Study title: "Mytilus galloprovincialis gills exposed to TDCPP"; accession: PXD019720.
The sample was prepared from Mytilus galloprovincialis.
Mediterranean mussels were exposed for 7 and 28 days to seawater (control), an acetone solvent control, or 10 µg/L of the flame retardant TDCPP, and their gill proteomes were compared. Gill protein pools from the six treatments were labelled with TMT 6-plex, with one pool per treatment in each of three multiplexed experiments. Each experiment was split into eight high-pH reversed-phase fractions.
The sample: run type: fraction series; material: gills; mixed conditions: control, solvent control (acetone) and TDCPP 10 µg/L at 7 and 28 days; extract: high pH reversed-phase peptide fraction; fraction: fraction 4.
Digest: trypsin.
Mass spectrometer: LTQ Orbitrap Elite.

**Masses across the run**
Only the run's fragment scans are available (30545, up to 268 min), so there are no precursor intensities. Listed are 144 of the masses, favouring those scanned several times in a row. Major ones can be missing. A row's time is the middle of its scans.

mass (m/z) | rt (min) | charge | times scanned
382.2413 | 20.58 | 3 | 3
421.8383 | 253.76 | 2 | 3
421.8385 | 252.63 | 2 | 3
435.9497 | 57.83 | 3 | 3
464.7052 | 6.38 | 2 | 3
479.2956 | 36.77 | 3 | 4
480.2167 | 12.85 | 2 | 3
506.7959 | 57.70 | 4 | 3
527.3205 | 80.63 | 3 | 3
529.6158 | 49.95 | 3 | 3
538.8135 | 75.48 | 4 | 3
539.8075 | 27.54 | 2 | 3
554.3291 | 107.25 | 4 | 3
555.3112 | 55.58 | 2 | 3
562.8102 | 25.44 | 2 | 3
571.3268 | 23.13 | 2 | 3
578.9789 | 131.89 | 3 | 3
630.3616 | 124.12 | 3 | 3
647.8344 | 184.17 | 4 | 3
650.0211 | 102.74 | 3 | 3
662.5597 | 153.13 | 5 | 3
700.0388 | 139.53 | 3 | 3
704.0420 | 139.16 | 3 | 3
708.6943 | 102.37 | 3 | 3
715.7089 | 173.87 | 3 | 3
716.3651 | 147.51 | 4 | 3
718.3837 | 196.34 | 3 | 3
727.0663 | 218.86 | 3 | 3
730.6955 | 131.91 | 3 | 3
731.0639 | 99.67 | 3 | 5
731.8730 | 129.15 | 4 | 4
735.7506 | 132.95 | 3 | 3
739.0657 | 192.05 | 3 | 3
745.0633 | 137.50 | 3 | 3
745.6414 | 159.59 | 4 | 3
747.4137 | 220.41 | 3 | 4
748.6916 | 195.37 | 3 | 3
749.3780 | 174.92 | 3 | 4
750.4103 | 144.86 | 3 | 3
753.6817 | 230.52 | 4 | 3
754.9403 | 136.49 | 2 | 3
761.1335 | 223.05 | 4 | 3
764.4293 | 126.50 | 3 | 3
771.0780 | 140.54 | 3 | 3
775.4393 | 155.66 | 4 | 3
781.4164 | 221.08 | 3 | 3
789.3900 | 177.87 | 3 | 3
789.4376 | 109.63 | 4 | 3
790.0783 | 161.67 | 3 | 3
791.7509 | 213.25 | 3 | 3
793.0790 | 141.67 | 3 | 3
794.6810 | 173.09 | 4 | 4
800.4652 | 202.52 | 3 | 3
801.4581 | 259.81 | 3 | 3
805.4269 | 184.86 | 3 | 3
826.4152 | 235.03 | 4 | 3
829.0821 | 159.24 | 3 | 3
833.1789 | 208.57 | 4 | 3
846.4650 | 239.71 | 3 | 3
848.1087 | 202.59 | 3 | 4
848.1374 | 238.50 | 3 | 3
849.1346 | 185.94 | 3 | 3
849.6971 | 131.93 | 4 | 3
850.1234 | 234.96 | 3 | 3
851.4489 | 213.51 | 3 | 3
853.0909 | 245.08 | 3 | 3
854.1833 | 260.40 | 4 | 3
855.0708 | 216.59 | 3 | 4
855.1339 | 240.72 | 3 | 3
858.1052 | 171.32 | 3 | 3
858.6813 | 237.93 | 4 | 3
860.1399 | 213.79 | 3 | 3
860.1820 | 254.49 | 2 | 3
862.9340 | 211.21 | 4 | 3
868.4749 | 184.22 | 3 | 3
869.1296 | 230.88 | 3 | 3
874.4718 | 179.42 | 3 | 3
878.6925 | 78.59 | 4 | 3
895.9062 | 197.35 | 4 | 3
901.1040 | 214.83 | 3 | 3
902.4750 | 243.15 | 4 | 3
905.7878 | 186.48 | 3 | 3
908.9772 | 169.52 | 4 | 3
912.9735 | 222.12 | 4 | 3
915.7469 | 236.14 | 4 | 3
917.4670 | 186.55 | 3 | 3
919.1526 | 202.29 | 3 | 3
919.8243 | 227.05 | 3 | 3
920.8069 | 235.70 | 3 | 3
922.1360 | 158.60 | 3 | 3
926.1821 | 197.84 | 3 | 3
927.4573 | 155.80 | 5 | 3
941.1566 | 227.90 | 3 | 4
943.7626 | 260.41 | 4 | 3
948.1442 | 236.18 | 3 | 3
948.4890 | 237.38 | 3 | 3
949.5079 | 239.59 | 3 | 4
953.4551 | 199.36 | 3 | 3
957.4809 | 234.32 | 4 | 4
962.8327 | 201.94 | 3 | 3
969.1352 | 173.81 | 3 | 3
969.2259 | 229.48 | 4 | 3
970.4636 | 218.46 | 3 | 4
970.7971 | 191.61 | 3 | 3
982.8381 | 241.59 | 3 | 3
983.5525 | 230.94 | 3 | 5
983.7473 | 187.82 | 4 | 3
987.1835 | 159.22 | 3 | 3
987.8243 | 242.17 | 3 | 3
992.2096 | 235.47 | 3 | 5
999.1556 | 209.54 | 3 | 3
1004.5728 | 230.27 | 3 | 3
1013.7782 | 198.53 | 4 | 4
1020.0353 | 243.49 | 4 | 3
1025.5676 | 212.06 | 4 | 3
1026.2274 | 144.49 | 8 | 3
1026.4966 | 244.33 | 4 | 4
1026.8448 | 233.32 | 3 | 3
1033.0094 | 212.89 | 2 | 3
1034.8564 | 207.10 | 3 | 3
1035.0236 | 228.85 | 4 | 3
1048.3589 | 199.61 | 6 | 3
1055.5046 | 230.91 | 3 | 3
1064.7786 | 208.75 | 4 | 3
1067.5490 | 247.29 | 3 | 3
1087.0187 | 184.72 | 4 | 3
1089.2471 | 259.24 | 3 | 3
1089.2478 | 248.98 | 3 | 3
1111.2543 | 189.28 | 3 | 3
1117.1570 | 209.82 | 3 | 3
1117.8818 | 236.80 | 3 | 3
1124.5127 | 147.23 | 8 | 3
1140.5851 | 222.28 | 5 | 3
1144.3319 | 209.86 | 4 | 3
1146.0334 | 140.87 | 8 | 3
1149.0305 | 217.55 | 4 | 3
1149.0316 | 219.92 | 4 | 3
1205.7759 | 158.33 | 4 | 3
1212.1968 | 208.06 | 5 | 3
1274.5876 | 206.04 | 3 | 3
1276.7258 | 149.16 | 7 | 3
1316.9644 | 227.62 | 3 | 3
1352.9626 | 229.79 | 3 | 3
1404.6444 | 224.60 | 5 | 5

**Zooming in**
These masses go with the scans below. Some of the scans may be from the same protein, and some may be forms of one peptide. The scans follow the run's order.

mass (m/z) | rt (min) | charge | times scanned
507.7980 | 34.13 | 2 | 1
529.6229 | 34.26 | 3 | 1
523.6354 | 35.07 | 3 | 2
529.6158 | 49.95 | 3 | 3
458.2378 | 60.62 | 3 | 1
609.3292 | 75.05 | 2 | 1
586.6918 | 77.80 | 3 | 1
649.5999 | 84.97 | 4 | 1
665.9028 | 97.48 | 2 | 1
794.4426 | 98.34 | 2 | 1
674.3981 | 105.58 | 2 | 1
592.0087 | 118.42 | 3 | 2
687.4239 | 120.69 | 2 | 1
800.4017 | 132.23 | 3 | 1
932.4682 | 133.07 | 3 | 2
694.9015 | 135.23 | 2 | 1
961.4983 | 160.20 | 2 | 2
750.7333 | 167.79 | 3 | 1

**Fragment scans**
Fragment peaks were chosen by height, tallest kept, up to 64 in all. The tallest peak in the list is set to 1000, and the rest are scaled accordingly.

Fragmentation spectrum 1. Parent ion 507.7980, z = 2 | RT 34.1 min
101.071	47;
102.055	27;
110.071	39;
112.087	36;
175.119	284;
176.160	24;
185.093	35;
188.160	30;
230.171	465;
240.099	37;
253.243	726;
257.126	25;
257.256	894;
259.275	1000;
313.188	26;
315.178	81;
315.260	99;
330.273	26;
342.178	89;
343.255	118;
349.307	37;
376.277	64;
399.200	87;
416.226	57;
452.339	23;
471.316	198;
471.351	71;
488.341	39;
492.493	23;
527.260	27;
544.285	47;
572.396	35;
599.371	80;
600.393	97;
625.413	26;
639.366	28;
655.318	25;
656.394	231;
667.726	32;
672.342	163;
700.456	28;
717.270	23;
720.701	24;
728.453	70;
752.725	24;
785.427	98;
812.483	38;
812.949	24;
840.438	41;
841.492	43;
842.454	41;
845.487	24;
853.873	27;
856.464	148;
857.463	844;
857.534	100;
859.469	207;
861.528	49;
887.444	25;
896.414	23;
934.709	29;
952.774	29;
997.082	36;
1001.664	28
Putative peptide: [TMT6plex]-IQQGPSR [80%]
Ions assigned:
175.12,y1+ +R
416.23,y4+ +GPS
544.29,y5+ +Q
672.34,y6+ +Q
343.26,b1+ +[TMT6plex]-I
471.32,b2+ +Q
599.37,b3+ +Q
656.39,b4+ +G
342.18,y3-NH3+
399.20,y4-NH3+
527.26,y5-NH3+
655.32,y6-NH3+
639.37,b4-NH3+
315.26,a1+
101.07,immonium Q
112.09,immonium R-NH3
230.17,cleaved tag

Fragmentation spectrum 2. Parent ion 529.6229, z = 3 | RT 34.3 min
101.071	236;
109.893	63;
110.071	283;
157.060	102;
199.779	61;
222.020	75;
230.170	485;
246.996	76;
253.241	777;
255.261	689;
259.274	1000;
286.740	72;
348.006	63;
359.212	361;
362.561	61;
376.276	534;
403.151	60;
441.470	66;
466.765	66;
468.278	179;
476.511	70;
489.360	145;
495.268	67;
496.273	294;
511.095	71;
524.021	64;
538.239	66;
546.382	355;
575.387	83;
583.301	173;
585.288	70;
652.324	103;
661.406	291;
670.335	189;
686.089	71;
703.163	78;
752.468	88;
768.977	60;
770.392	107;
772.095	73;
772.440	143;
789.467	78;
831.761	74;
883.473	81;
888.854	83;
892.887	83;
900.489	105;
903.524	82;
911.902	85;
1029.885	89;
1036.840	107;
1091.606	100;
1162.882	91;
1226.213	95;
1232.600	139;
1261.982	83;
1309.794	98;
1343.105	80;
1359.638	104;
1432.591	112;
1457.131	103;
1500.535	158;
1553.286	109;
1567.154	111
Putative peptide: [TMT6plex]-EHSSQQDGIK[TMT6plex] [99%]
Ions assigned:
376.28,y1+ +K[TMT6plex]
489.36,y2+ +I
546.38,y3+ +G
661.41,y4+ +D
789.47,y5+ +Q
359.21,b1+ +[TMT6plex]-E
496.27,b2+ +H
583.30,b3+ +S
670.34,b4+ +S
772.44,y5-NH3+
900.49,y6-NH3+
652.32,b4-H2O+
468.28,a2+
101.07,immonium Q
110.07,immonium H
230.17,cleaved tag

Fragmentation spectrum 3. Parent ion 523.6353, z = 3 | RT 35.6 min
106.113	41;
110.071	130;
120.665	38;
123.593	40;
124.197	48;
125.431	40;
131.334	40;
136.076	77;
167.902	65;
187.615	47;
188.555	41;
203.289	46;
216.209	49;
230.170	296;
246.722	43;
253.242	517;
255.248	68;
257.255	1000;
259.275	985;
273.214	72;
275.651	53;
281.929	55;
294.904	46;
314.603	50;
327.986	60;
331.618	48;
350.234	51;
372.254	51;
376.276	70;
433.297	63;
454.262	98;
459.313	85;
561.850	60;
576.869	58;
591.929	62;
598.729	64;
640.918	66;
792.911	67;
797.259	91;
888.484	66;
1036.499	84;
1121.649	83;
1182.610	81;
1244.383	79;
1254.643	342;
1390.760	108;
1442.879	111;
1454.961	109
Putative peptide: no reliable match

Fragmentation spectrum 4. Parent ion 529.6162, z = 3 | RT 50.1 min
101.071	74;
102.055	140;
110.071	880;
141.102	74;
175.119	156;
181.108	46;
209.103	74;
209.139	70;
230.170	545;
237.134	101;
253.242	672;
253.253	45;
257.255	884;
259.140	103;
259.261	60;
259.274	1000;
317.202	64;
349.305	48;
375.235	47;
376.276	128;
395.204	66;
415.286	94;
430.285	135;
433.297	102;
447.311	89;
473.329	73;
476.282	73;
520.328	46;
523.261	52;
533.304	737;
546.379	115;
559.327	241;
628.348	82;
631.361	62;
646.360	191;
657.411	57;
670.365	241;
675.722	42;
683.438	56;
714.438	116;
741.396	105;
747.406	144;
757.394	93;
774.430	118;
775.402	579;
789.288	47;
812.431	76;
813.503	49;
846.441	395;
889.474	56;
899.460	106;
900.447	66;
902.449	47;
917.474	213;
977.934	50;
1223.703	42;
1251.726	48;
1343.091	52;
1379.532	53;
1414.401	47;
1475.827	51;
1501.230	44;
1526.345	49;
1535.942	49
Putative peptide: [TMT6plex]-SIESEAAHGTVTR [99%]
Ions assigned:
175.12,y1+ +R
375.24,y3+ +VT
476.28,y4+ +T
533.30,y5+ +G
670.37,y6+ +H
741.40,y7+ +A
812.43,y8+ +A
317.20,b1+ +[TMT6plex]-S
430.29,b2+ +I
559.33,b3+ +E
646.36,b4+ +S
775.40,b5+ +E
846.44,b6+ +A
917.47,b7+ +A
259.14,y2-NH3+
628.35,b4-H2O+
757.39,b5-H2O+
899.46,b7-H2O+
747.41,a5+
181.11,AH-CO internal
209.10,AH internal
395.20,HGTV internal
102.06,immonium E
110.07,immonium H
230.17,cleaved tag

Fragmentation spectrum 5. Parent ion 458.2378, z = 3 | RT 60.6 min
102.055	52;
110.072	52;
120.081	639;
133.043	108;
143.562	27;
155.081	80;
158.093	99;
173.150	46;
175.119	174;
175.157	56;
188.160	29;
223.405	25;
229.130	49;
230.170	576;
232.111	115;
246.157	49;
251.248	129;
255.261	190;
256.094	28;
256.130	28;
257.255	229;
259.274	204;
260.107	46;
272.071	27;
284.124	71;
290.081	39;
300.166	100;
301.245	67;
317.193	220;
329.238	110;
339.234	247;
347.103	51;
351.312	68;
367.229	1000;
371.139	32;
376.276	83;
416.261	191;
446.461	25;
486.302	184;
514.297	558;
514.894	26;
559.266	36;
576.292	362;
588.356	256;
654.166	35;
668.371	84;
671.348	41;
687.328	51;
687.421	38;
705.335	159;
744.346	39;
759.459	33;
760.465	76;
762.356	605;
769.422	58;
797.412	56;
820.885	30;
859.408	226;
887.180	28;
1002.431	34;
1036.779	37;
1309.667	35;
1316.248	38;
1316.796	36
Putative peptide: [TMT6plex]-HFPGEC[Carbamidomethyl]VAAR [99%]
Ions assigned:
175.12,y1+ +R
246.16,y2+ +A
317.19,y3+ +A
416.26,y4+ +V
576.29,y5+ +C[Carbamidomethyl]
705.34,y6+ +E
762.36,y7+ +G
859.41,y8+ +P
367.23,b1+ +[TMT6plex]-H
514.30,b2+ +F
668.37,b4+ +PG
797.41,b5+ +E
158.09,y1-NH3+
229.13,y2-NH3+
300.17,y3-NH3+
559.27,y5-NH3+
687.33,y6-H2O+
744.35,y7-H2O+
339.23,a1+
486.30,a2+
769.42,a5+
155.08,PG internal
232.11,C[Carbamidomethyl]V-CO internal
260.11,C[Carbamidomethyl]V internal
272.07,EC[Carbamidomethyl]-H2O internal
284.12,PGE internal
290.08,EC[Carbamidomethyl] internal
347.10,GEC[Carbamidomethyl] internal
102.06,immonium E
110.07,immonium H
120.08,immonium F
133.04,immonium C(cam)
230.17,cleaved tag

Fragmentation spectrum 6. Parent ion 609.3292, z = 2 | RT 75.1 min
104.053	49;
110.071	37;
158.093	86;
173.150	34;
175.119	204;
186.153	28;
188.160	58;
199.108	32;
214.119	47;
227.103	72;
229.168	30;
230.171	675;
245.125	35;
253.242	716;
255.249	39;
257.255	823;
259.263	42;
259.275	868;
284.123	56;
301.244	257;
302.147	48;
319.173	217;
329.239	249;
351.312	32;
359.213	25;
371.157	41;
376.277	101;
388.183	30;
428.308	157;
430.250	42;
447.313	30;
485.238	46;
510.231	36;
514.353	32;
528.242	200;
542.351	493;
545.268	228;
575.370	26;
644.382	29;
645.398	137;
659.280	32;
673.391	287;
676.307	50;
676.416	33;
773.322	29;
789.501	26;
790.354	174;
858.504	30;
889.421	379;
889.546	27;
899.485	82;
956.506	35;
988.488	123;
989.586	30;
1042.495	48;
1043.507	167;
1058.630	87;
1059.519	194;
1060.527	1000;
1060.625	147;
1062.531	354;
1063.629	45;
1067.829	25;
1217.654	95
Putative peptide: [TMT6plex]-VVNMPEGSR [99%]
Ions assigned:
175.12,y1+ +R
319.17,y3+ +GS
545.27,y5+ +PE
676.31,y6+ +M
790.35,y7+ +N
889.42,y8+ +V
329.24,b1+ +[TMT6plex]-V
428.31,b2+ +V
542.35,b3+ +N
673.39,b4+ +M
899.49,b6+ +PE
956.51,b7+ +G
158.09,y1-NH3+
245.13,y2-NH3+
302.15,y3-NH3+
528.24,y5-NH3+
659.28,y6-NH3+
773.32,y7-NH3+
301.24,a1+
514.35,a3+
645.40,a4+
1217.65,prec+
284.12,PEG internal
371.16,PEGS internal
104.05,immonium M
230.17,cleaved tag

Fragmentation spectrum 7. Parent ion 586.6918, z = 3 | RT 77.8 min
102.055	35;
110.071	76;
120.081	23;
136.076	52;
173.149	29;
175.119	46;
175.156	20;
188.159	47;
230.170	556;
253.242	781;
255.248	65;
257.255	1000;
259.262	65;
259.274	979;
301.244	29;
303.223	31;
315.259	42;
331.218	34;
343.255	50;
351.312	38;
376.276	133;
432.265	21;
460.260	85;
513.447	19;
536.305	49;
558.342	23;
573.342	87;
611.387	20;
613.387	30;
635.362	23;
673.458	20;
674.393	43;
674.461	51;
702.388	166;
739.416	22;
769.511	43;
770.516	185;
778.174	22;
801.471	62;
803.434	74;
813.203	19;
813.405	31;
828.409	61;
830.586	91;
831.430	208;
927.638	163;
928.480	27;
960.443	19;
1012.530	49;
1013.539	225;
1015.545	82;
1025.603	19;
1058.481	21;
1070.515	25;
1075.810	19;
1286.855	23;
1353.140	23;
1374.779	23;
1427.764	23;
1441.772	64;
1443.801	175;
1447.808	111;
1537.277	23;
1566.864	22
Putative peptide: [TMT6plex]-TELEEPPK[TMT6plex]K[TMT6plex] [99%]
Ions assigned:
376.28,y1+ +K[TMT6plex]
830.59,y3+ +PK[TMT6plex]
927.64,y4+ +P
331.22,b1+ +[TMT6plex]-T
460.26,b2+ +E
573.34,b3+ +L
702.39,b4+ +E
831.43,b5+ +E
928.48,b6+ +P
303.22,a1+
432.27,a2+
674.39,a4+
803.43,a5+
102.06,immonium E
230.17,cleaved tag

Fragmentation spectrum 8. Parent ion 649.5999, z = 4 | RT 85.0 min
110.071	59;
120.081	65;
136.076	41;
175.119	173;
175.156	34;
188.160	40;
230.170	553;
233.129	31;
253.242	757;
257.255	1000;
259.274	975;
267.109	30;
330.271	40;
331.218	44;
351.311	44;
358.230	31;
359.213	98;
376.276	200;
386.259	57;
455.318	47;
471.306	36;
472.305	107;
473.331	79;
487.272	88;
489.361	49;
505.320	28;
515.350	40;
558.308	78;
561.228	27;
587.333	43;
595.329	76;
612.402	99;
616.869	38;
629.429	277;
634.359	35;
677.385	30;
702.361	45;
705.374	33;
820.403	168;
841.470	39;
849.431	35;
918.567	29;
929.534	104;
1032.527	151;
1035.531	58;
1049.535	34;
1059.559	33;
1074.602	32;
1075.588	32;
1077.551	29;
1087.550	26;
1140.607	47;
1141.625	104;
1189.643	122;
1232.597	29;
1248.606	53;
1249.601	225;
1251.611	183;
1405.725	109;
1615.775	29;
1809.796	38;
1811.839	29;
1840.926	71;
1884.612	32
Putative peptide: [TMT6plex]-EQAFDK[TMT6plex]NDPYANDPK[TMT6plex]R [99%]
Ions assigned:
175.12,y1+ +R
629.43,y3+ +PK[TMT6plex]
929.53,y6+ +AND
1189.64,y8+ +PY
595.33,y8++
359.21,b1+ +[TMT6plex]-E
487.27,b2+ +Q
558.31,b3+ +A
705.37,b4+ +F
820.40,b5+ +D
515.35,y2-NH3+
612.40,y3-NH3+
841.47,y5-NH3+
331.22,a1+
677.39,a4+
561.23,PYAND internal
587.33,DK[TMT6plex]N internal
702.36,DK[TMT6plex]ND internal
120.08,immonium F
136.08,immonium Y
230.17,cleaved tag

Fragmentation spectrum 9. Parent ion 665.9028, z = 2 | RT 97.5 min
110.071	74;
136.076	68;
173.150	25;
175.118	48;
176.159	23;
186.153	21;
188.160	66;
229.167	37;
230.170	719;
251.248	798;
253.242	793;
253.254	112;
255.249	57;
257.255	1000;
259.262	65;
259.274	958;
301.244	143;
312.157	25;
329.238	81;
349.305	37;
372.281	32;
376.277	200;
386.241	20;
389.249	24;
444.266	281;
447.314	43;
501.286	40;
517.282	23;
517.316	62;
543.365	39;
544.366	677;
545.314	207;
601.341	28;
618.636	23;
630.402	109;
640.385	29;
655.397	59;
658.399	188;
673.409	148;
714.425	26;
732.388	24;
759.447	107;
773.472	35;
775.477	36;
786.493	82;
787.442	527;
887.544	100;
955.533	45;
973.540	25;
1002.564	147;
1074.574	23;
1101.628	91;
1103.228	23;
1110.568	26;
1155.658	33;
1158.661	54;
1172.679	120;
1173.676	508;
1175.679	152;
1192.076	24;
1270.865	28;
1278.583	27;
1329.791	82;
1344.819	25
Putative peptide: [TMT6plex]-VDTLEPAK[TMT6plex] [99%]
Ions assigned:
376.28,y1+ +K[TMT6plex]
447.31,y2+ +A
544.37,y3+ +P
673.41,y4+ +E
786.49,y5+ +L
887.54,y6+ +T
1002.56,y7+ +D
329.24,b1+ +[TMT6plex]-V
444.27,b2+ +D
545.31,b3+ +T
658.40,b4+ +L
787.44,b5+ +E
955.53,b7+ +PA
655.40,y4-H2O+
640.39,b4-H2O+
301.24,a1+
517.32,a3+
630.40,a4+
759.45,a5+
230.17,cleaved tag

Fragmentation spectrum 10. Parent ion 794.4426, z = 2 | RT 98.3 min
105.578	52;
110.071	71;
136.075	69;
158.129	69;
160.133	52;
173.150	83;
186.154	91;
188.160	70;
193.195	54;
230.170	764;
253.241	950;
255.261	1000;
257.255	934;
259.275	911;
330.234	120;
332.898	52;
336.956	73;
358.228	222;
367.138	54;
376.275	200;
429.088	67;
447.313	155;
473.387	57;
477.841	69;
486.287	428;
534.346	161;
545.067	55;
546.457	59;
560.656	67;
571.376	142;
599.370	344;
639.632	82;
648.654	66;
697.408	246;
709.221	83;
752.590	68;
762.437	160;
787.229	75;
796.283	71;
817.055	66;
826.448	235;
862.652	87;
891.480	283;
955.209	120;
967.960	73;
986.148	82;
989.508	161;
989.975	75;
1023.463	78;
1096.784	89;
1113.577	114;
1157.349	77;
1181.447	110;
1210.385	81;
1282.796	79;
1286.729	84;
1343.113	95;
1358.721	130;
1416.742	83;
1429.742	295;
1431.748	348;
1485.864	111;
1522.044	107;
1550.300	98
Putative peptide: [TMT6plex]-QQLYEYSAK[TMT6plex] [99%]
Ions assigned:
376.28,y1+ +K[TMT6plex]
447.31,y2+ +A
534.35,y3+ +S
697.41,y4+ +Y
826.45,y5+ +E
989.51,y6+ +Y
358.23,b1+ +[TMT6plex]-Q
486.29,b2+ +Q
599.37,b3+ +L
762.44,b4+ +Y
891.48,b5+ +E
330.23,a1+
571.38,a3+
136.08,immonium Y
230.17,cleaved tag

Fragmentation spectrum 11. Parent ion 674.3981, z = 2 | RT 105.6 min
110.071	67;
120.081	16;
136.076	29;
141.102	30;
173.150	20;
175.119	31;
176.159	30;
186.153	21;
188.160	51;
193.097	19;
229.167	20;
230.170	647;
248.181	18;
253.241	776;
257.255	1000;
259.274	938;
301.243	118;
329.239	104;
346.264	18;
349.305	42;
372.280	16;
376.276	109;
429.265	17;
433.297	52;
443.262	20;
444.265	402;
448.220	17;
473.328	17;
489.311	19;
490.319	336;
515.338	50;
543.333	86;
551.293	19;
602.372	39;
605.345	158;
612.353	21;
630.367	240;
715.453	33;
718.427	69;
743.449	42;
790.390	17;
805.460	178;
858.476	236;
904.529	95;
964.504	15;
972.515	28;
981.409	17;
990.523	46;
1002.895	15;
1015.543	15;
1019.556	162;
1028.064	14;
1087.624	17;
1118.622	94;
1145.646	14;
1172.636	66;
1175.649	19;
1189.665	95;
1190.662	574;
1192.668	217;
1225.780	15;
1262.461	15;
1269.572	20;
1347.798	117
Putative peptide: [TMT6plex]-VDVSIDGGK[TMT6plex] [99%]
Ions assigned:
376.28,y1+ +K[TMT6plex]
433.30,y2+ +G
490.32,y3+ +G
605.35,y4+ +D
718.43,y5+ +I
805.46,y6+ +S
904.53,y7+ +V
1019.56,y8+ +D
329.24,b1+ +[TMT6plex]-V
444.27,b2+ +D
543.33,b3+ +V
630.37,b4+ +S
743.45,b5+ +I
858.48,b6+ +D
972.52,b8+ +GG
612.35,b4-H2O+
301.24,a1+
515.34,a3+
602.37,a4+
715.45,a5+
230.17,cleaved tag

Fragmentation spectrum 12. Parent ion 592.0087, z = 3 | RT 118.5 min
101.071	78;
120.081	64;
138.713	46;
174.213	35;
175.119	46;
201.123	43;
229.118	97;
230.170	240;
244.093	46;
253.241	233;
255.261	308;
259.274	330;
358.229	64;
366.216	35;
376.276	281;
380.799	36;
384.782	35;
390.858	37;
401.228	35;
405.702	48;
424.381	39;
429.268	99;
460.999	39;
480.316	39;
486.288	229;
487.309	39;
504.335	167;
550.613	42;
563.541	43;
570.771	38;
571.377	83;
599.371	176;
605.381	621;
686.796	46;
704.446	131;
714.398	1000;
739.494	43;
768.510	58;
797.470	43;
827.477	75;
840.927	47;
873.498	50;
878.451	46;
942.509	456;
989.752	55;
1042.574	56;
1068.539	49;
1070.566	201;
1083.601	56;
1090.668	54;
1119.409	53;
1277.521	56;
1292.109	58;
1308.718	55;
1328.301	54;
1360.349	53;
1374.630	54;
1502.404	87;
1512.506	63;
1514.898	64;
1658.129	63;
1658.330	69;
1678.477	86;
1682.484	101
Putative peptide: [TMT6plex]-QAGIDIDQVTQK[TMT6plex] [99%]
Ions assigned:
376.28,y1+ +K[TMT6plex]
504.34,y2+ +Q
605.38,y3+ +T
704.45,y4+ +V
358.23,b1+ +[TMT6plex]-Q
429.27,b2+ +A
486.29,b3+ +G
599.37,b4+ +I
714.40,b5+ +D
827.48,b6+ +I
942.51,b7+ +D
1070.57,b8+ +Q
487.31,y2-NH3+
571.38,a4+
1042.57,a8+
201.12,VT internal
229.12,ID internal
244.09,DQ internal
101.07,immonium Q
230.17,cleaved tag

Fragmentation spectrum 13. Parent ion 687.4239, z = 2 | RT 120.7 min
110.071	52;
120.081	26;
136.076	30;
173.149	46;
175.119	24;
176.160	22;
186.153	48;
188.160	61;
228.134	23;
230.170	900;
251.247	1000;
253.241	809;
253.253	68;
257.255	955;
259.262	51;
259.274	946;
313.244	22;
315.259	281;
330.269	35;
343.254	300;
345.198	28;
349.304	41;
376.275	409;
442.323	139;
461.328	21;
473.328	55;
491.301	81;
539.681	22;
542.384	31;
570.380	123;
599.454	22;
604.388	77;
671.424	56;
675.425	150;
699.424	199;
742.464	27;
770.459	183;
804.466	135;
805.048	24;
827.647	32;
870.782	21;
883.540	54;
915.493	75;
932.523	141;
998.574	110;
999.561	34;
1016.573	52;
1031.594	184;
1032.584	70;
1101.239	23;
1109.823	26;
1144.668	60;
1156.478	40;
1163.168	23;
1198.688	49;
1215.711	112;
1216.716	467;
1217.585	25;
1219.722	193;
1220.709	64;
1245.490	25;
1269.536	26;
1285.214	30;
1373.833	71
Putative peptide: [TMT6plex]-IVQEALDK[TMT6plex] [90%]; else [TMT6plex]-LVQEALDK[TMT6plex] [5%]
Ions assigned (first sequence):
376.28,y1+ +K[TMT6plex]
491.30,y2+ +D
604.39,y3+ +L
675.43,y4+ +A
804.47,y5+ +E
932.52,y6+ +Q
1031.59,y7+ +V
343.25,b1+ +[TMT6plex]-I
442.32,b2+ +V
570.38,b3+ +Q
699.42,b4+ +E
770.46,b5+ +A
883.54,b6+ +L
998.57,b7+ +D
915.49,y6-NH3+
315.26,a1+
542.38,a3+
671.42,a4+
742.46,a5+
1373.83,prec+
230.17,cleaved tag

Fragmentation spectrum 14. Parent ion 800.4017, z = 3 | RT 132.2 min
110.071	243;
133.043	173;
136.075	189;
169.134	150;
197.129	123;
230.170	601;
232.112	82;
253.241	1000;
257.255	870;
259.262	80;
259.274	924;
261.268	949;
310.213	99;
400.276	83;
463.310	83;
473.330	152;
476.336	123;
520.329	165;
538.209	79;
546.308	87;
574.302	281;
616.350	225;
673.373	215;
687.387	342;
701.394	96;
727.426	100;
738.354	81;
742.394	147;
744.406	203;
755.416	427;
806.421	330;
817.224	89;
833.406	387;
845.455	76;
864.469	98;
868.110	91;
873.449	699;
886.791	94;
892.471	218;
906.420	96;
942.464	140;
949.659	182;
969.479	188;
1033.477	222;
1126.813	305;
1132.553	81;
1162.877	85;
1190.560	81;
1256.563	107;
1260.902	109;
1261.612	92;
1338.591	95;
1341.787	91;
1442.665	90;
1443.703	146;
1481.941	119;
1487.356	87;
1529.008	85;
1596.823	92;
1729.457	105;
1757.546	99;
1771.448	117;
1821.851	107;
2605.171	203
Putative peptide: [TMT6plex]-DLSAAGEC[Carbamidomethyl]VGAGIYGNDGSK[TMT6plex] [99%]
Ions assigned:
463.31,y2+ +SK[TMT6plex]
520.33,y3+ +G
806.42,y6+ +GND
969.48,y7+ +Y
616.35,b4+
687.39,b5+ +A
744.41,b6+ +G
873.45,b7+ +E
1033.48,b8+ +C[Carbamidomethyl]
1132.55,b9+ +V
845.46,a7+
133.04,immonium C(cam)
136.08,immonium Y
230.17,cleaved tag

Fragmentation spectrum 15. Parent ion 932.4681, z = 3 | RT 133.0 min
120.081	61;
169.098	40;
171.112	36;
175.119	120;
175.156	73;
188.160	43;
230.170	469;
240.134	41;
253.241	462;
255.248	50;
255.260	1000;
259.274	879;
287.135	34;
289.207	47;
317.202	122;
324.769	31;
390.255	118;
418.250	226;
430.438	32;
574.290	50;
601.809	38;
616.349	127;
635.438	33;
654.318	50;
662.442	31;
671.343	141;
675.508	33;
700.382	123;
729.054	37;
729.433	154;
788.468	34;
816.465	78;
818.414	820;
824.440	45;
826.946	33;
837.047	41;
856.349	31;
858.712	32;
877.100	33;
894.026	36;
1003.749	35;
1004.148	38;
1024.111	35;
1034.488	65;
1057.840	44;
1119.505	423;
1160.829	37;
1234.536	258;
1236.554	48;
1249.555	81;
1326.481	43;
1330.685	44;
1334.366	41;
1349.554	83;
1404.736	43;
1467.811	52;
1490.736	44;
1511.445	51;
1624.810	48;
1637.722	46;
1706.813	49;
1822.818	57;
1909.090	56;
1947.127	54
Putative peptide: [TMT6plex]-STPTISWSK[TMT6plex]DDADDFPAAQER [99%]
Ions assigned:
175.12,y1+ +R
574.29,y5+
671.34,y6+ +P
818.41,y7+ +F
1119.51,y10+ +ADD
1234.54,y11+ +D
1349.55,y12+ +D
1706.81,y13+ +K[TMT6plex]
317.20,b1+ +[TMT6plex]-S
418.25,b2+ +T
616.35,b4+ +PT
729.43,b5+ +I
816.47,b6+ +S
287.14,y2-NH3+
654.32,y6-NH3+
289.21,a1+
390.26,a2+
788.47,a6+
240.13,PAA internal
120.08,immonium F
230.17,cleaved tag

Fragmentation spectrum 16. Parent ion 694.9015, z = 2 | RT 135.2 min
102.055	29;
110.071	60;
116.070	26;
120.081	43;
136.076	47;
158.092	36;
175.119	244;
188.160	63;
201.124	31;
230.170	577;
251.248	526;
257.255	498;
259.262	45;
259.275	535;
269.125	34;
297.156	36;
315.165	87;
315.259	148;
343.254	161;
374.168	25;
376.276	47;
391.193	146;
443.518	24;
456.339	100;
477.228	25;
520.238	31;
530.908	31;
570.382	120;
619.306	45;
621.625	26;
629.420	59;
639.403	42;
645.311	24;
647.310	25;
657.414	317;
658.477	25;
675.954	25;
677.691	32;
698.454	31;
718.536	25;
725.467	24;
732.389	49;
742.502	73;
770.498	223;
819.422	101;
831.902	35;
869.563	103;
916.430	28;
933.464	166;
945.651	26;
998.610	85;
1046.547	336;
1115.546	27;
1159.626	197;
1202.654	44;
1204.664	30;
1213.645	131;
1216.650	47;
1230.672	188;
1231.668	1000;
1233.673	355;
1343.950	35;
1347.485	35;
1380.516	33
Putative peptide: [TMT6plex]-LLNSLVESER [99%]
Ions assigned:
175.12,y1+ +R
391.19,y3+ +SE
520.24,y4+ +E
619.31,y5+ +V
732.39,y6+ +L
819.42,y7+ +S
933.46,y8+ +N
1046.55,y9+ +L
343.25,b1+ +[TMT6plex]-L
456.34,b2+ +L
570.38,b3+ +N
657.41,b4+ +S
770.50,b5+ +L
869.56,b6+ +V
998.61,b7+ +E
158.09,y1-NH3+
374.17,y3-NH3+
916.43,y8-NH3+
639.40,b4-H2O+
315.26,a1+
629.42,a4+
742.50,a5+
297.16,LNS-H2O internal
315.17,LNS internal
102.06,immonium E
230.17,cleaved tag

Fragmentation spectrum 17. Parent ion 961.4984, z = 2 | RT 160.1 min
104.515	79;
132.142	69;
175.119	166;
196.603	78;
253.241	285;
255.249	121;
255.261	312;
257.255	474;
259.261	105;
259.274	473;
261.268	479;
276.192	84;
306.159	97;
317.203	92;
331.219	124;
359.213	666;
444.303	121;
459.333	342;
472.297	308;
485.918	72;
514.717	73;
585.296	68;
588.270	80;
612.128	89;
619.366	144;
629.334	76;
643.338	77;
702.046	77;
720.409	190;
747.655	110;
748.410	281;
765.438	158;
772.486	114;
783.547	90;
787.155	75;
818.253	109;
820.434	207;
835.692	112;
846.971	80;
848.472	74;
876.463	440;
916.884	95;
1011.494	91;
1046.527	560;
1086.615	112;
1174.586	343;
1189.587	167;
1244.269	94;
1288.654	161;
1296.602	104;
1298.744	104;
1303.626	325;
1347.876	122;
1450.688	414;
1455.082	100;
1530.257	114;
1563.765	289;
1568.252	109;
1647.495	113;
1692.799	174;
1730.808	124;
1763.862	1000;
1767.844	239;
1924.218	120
Putative peptide: [TMT6plex]-EIFEQPESVINTMR [99%]
Ions assigned:
175.12,y1+ +R
306.16,y2+ +M
820.43,y7+
1046.53,y9+ +PE
1174.59,y10+ +Q
1303.63,y11+ +E
1450.69,y12+ +F
1563.77,y13+ +I
359.21,b1+ +[TMT6plex]-E
472.30,b2+ +I
619.37,b3+ +F
748.41,b4+ +E
876.46,b5+ +Q
1189.59,b8+ +PES
1288.65,b9+ +V
331.22,a1+
444.30,a2+
720.41,a4+
848.47,a5+

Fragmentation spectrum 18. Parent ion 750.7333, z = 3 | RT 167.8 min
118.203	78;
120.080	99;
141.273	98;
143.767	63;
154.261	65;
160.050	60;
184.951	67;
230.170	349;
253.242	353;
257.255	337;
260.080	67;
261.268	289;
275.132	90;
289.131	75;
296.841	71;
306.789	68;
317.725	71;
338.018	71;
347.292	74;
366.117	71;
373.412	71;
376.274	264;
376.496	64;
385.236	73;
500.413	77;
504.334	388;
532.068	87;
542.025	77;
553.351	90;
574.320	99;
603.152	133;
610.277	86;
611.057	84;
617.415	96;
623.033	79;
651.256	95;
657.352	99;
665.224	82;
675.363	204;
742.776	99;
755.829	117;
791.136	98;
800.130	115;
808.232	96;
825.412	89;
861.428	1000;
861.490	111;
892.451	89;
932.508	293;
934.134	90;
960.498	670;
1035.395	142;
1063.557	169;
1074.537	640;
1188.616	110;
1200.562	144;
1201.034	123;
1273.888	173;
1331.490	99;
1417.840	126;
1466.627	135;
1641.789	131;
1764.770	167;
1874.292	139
Putative peptide: [TMT6plex]-WASTEGVNIMADEIQK[TMT6plex] [99%]
Ions assigned:
376.27,y1+ +K[TMT6plex]
504.33,y2+ +Q
617.42,y3+ +I
861.49,y5+ +DE
1063.56,y7+ +MA
574.32,b3+ +[TMT6plex]-WAS
675.36,b4+ +T
861.43,b6+ +EG
960.50,b7+ +V
1074.54,b8+ +N
657.35,b4-H2O+
230.17,cleaved tag

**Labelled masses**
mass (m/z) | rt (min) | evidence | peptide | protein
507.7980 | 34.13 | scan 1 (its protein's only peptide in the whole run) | [TMT6plex]-IQQGPSR (uncertain) | Ig-like domain-containing protein (A0A8B6F9P5), if the peptide is right (rests on one peptide)
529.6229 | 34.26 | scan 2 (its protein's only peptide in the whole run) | [TMT6plex]-EHSSQQDGIK[TMT6plex] | Programmed cell death 8 (Apoptosis-inducing factor) (A0A8B6CT11) (rests on one peptide)
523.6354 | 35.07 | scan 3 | unassigned | -
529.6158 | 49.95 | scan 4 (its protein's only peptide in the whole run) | [TMT6plex]-SIESEAAHGTVTR | isocitrate dehydrogenase (NADP(+)) (A0A8B6C864) (rests on one peptide)
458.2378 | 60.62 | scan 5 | [TMT6plex]-HFPGEC[Carbamidomethyl]VAAR | glutamine--fructose-6-phosphate transaminase (isomerizing) (A0A8B6EZL0)
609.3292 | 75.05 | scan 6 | [TMT6plex]-VVNMPEGSR | 26S proteasome regulatory subunit N2 (A0A8B6GSK5)
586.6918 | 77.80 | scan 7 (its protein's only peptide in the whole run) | [TMT6plex]-TELEEPPK[TMT6plex]K[TMT6plex] | Phosducin domain-containing protein (A0A8B6CPT8) (rests on one peptide)
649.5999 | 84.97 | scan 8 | [TMT6plex]-EQAFDK[TMT6plex]NDPYANDPK[TMT6plex]R | Sulfite oxidase (A0A8B6CNQ4)
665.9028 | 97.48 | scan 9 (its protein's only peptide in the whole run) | [TMT6plex]-VDTLEPAK[TMT6plex] | Leucine-rich repeat-containing protein 23 (A0A8B6G4D5) (rests on one peptide)
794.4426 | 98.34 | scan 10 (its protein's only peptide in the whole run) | [TMT6plex]-QQLYEYSAK[TMT6plex] | Uncharacterized protein (A0A8B6CJU8) (rests on one peptide)
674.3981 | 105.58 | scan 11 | [TMT6plex]-VDVSIDGGK[TMT6plex] | Sulfite oxidase (A0A8B6CNQ4)
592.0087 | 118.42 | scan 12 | [TMT6plex]-QAGIDIDQVTQK[TMT6plex] | Sulfite oxidase (A0A8B6CNQ4)
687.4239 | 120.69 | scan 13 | [TMT6plex]-IVQEALDK[TMT6plex] | ATP-binding cassette, subfamily B (MDR/TAP), member 1 (A0A8B6DW57)
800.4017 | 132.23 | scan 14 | [TMT6plex]-DLSAAGEC[Carbamidomethyl]VGAGIYGNDGSK[TMT6plex] | Profilin (A0A8B6CHE6)
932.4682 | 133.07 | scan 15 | [TMT6plex]-STPTISWSK[TMT6plex]DDADDFPAAQER | Ig-like domain-containing protein (A0A8B6DZ33)
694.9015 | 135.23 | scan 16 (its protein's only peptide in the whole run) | [TMT6plex]-LLNSLVESER | Coiled-coil domain-containing protein 40 (A0A8B6EYH3) (rests on one peptide)
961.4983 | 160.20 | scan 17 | [TMT6plex]-EIFEQPESVINTMR | glutamine--fructose-6-phosphate transaminase (isomerizing) (A0A8B6EZL0)
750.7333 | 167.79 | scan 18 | [TMT6plex]-WASTEGVNIMADEIQK[TMT6plex] | Profilin (A0A8B6CHE6)

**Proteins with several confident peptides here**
- Scans 5 and 17: 2 peptides of glutamine--fructose-6-phosphate transaminase (isomerizing) (MGAL_10B021185, A0A8B6EZL0). These scans cover residues 25-34 and 177-190 of its 530 residues.
- Scans 8, 11 and 12: 3 peptides of Sulfite oxidase (MGAL_10B073929, A0A8B6CNQ4). These scans cover residues 204-219, 342-353 and 501-509 of its 588 residues.
- Scans 14 and 18: 2 peptides of Profilin (MGAL_10B057061, A0A8B6CHE6). These scans cover residues 13-48 of its 146 residues.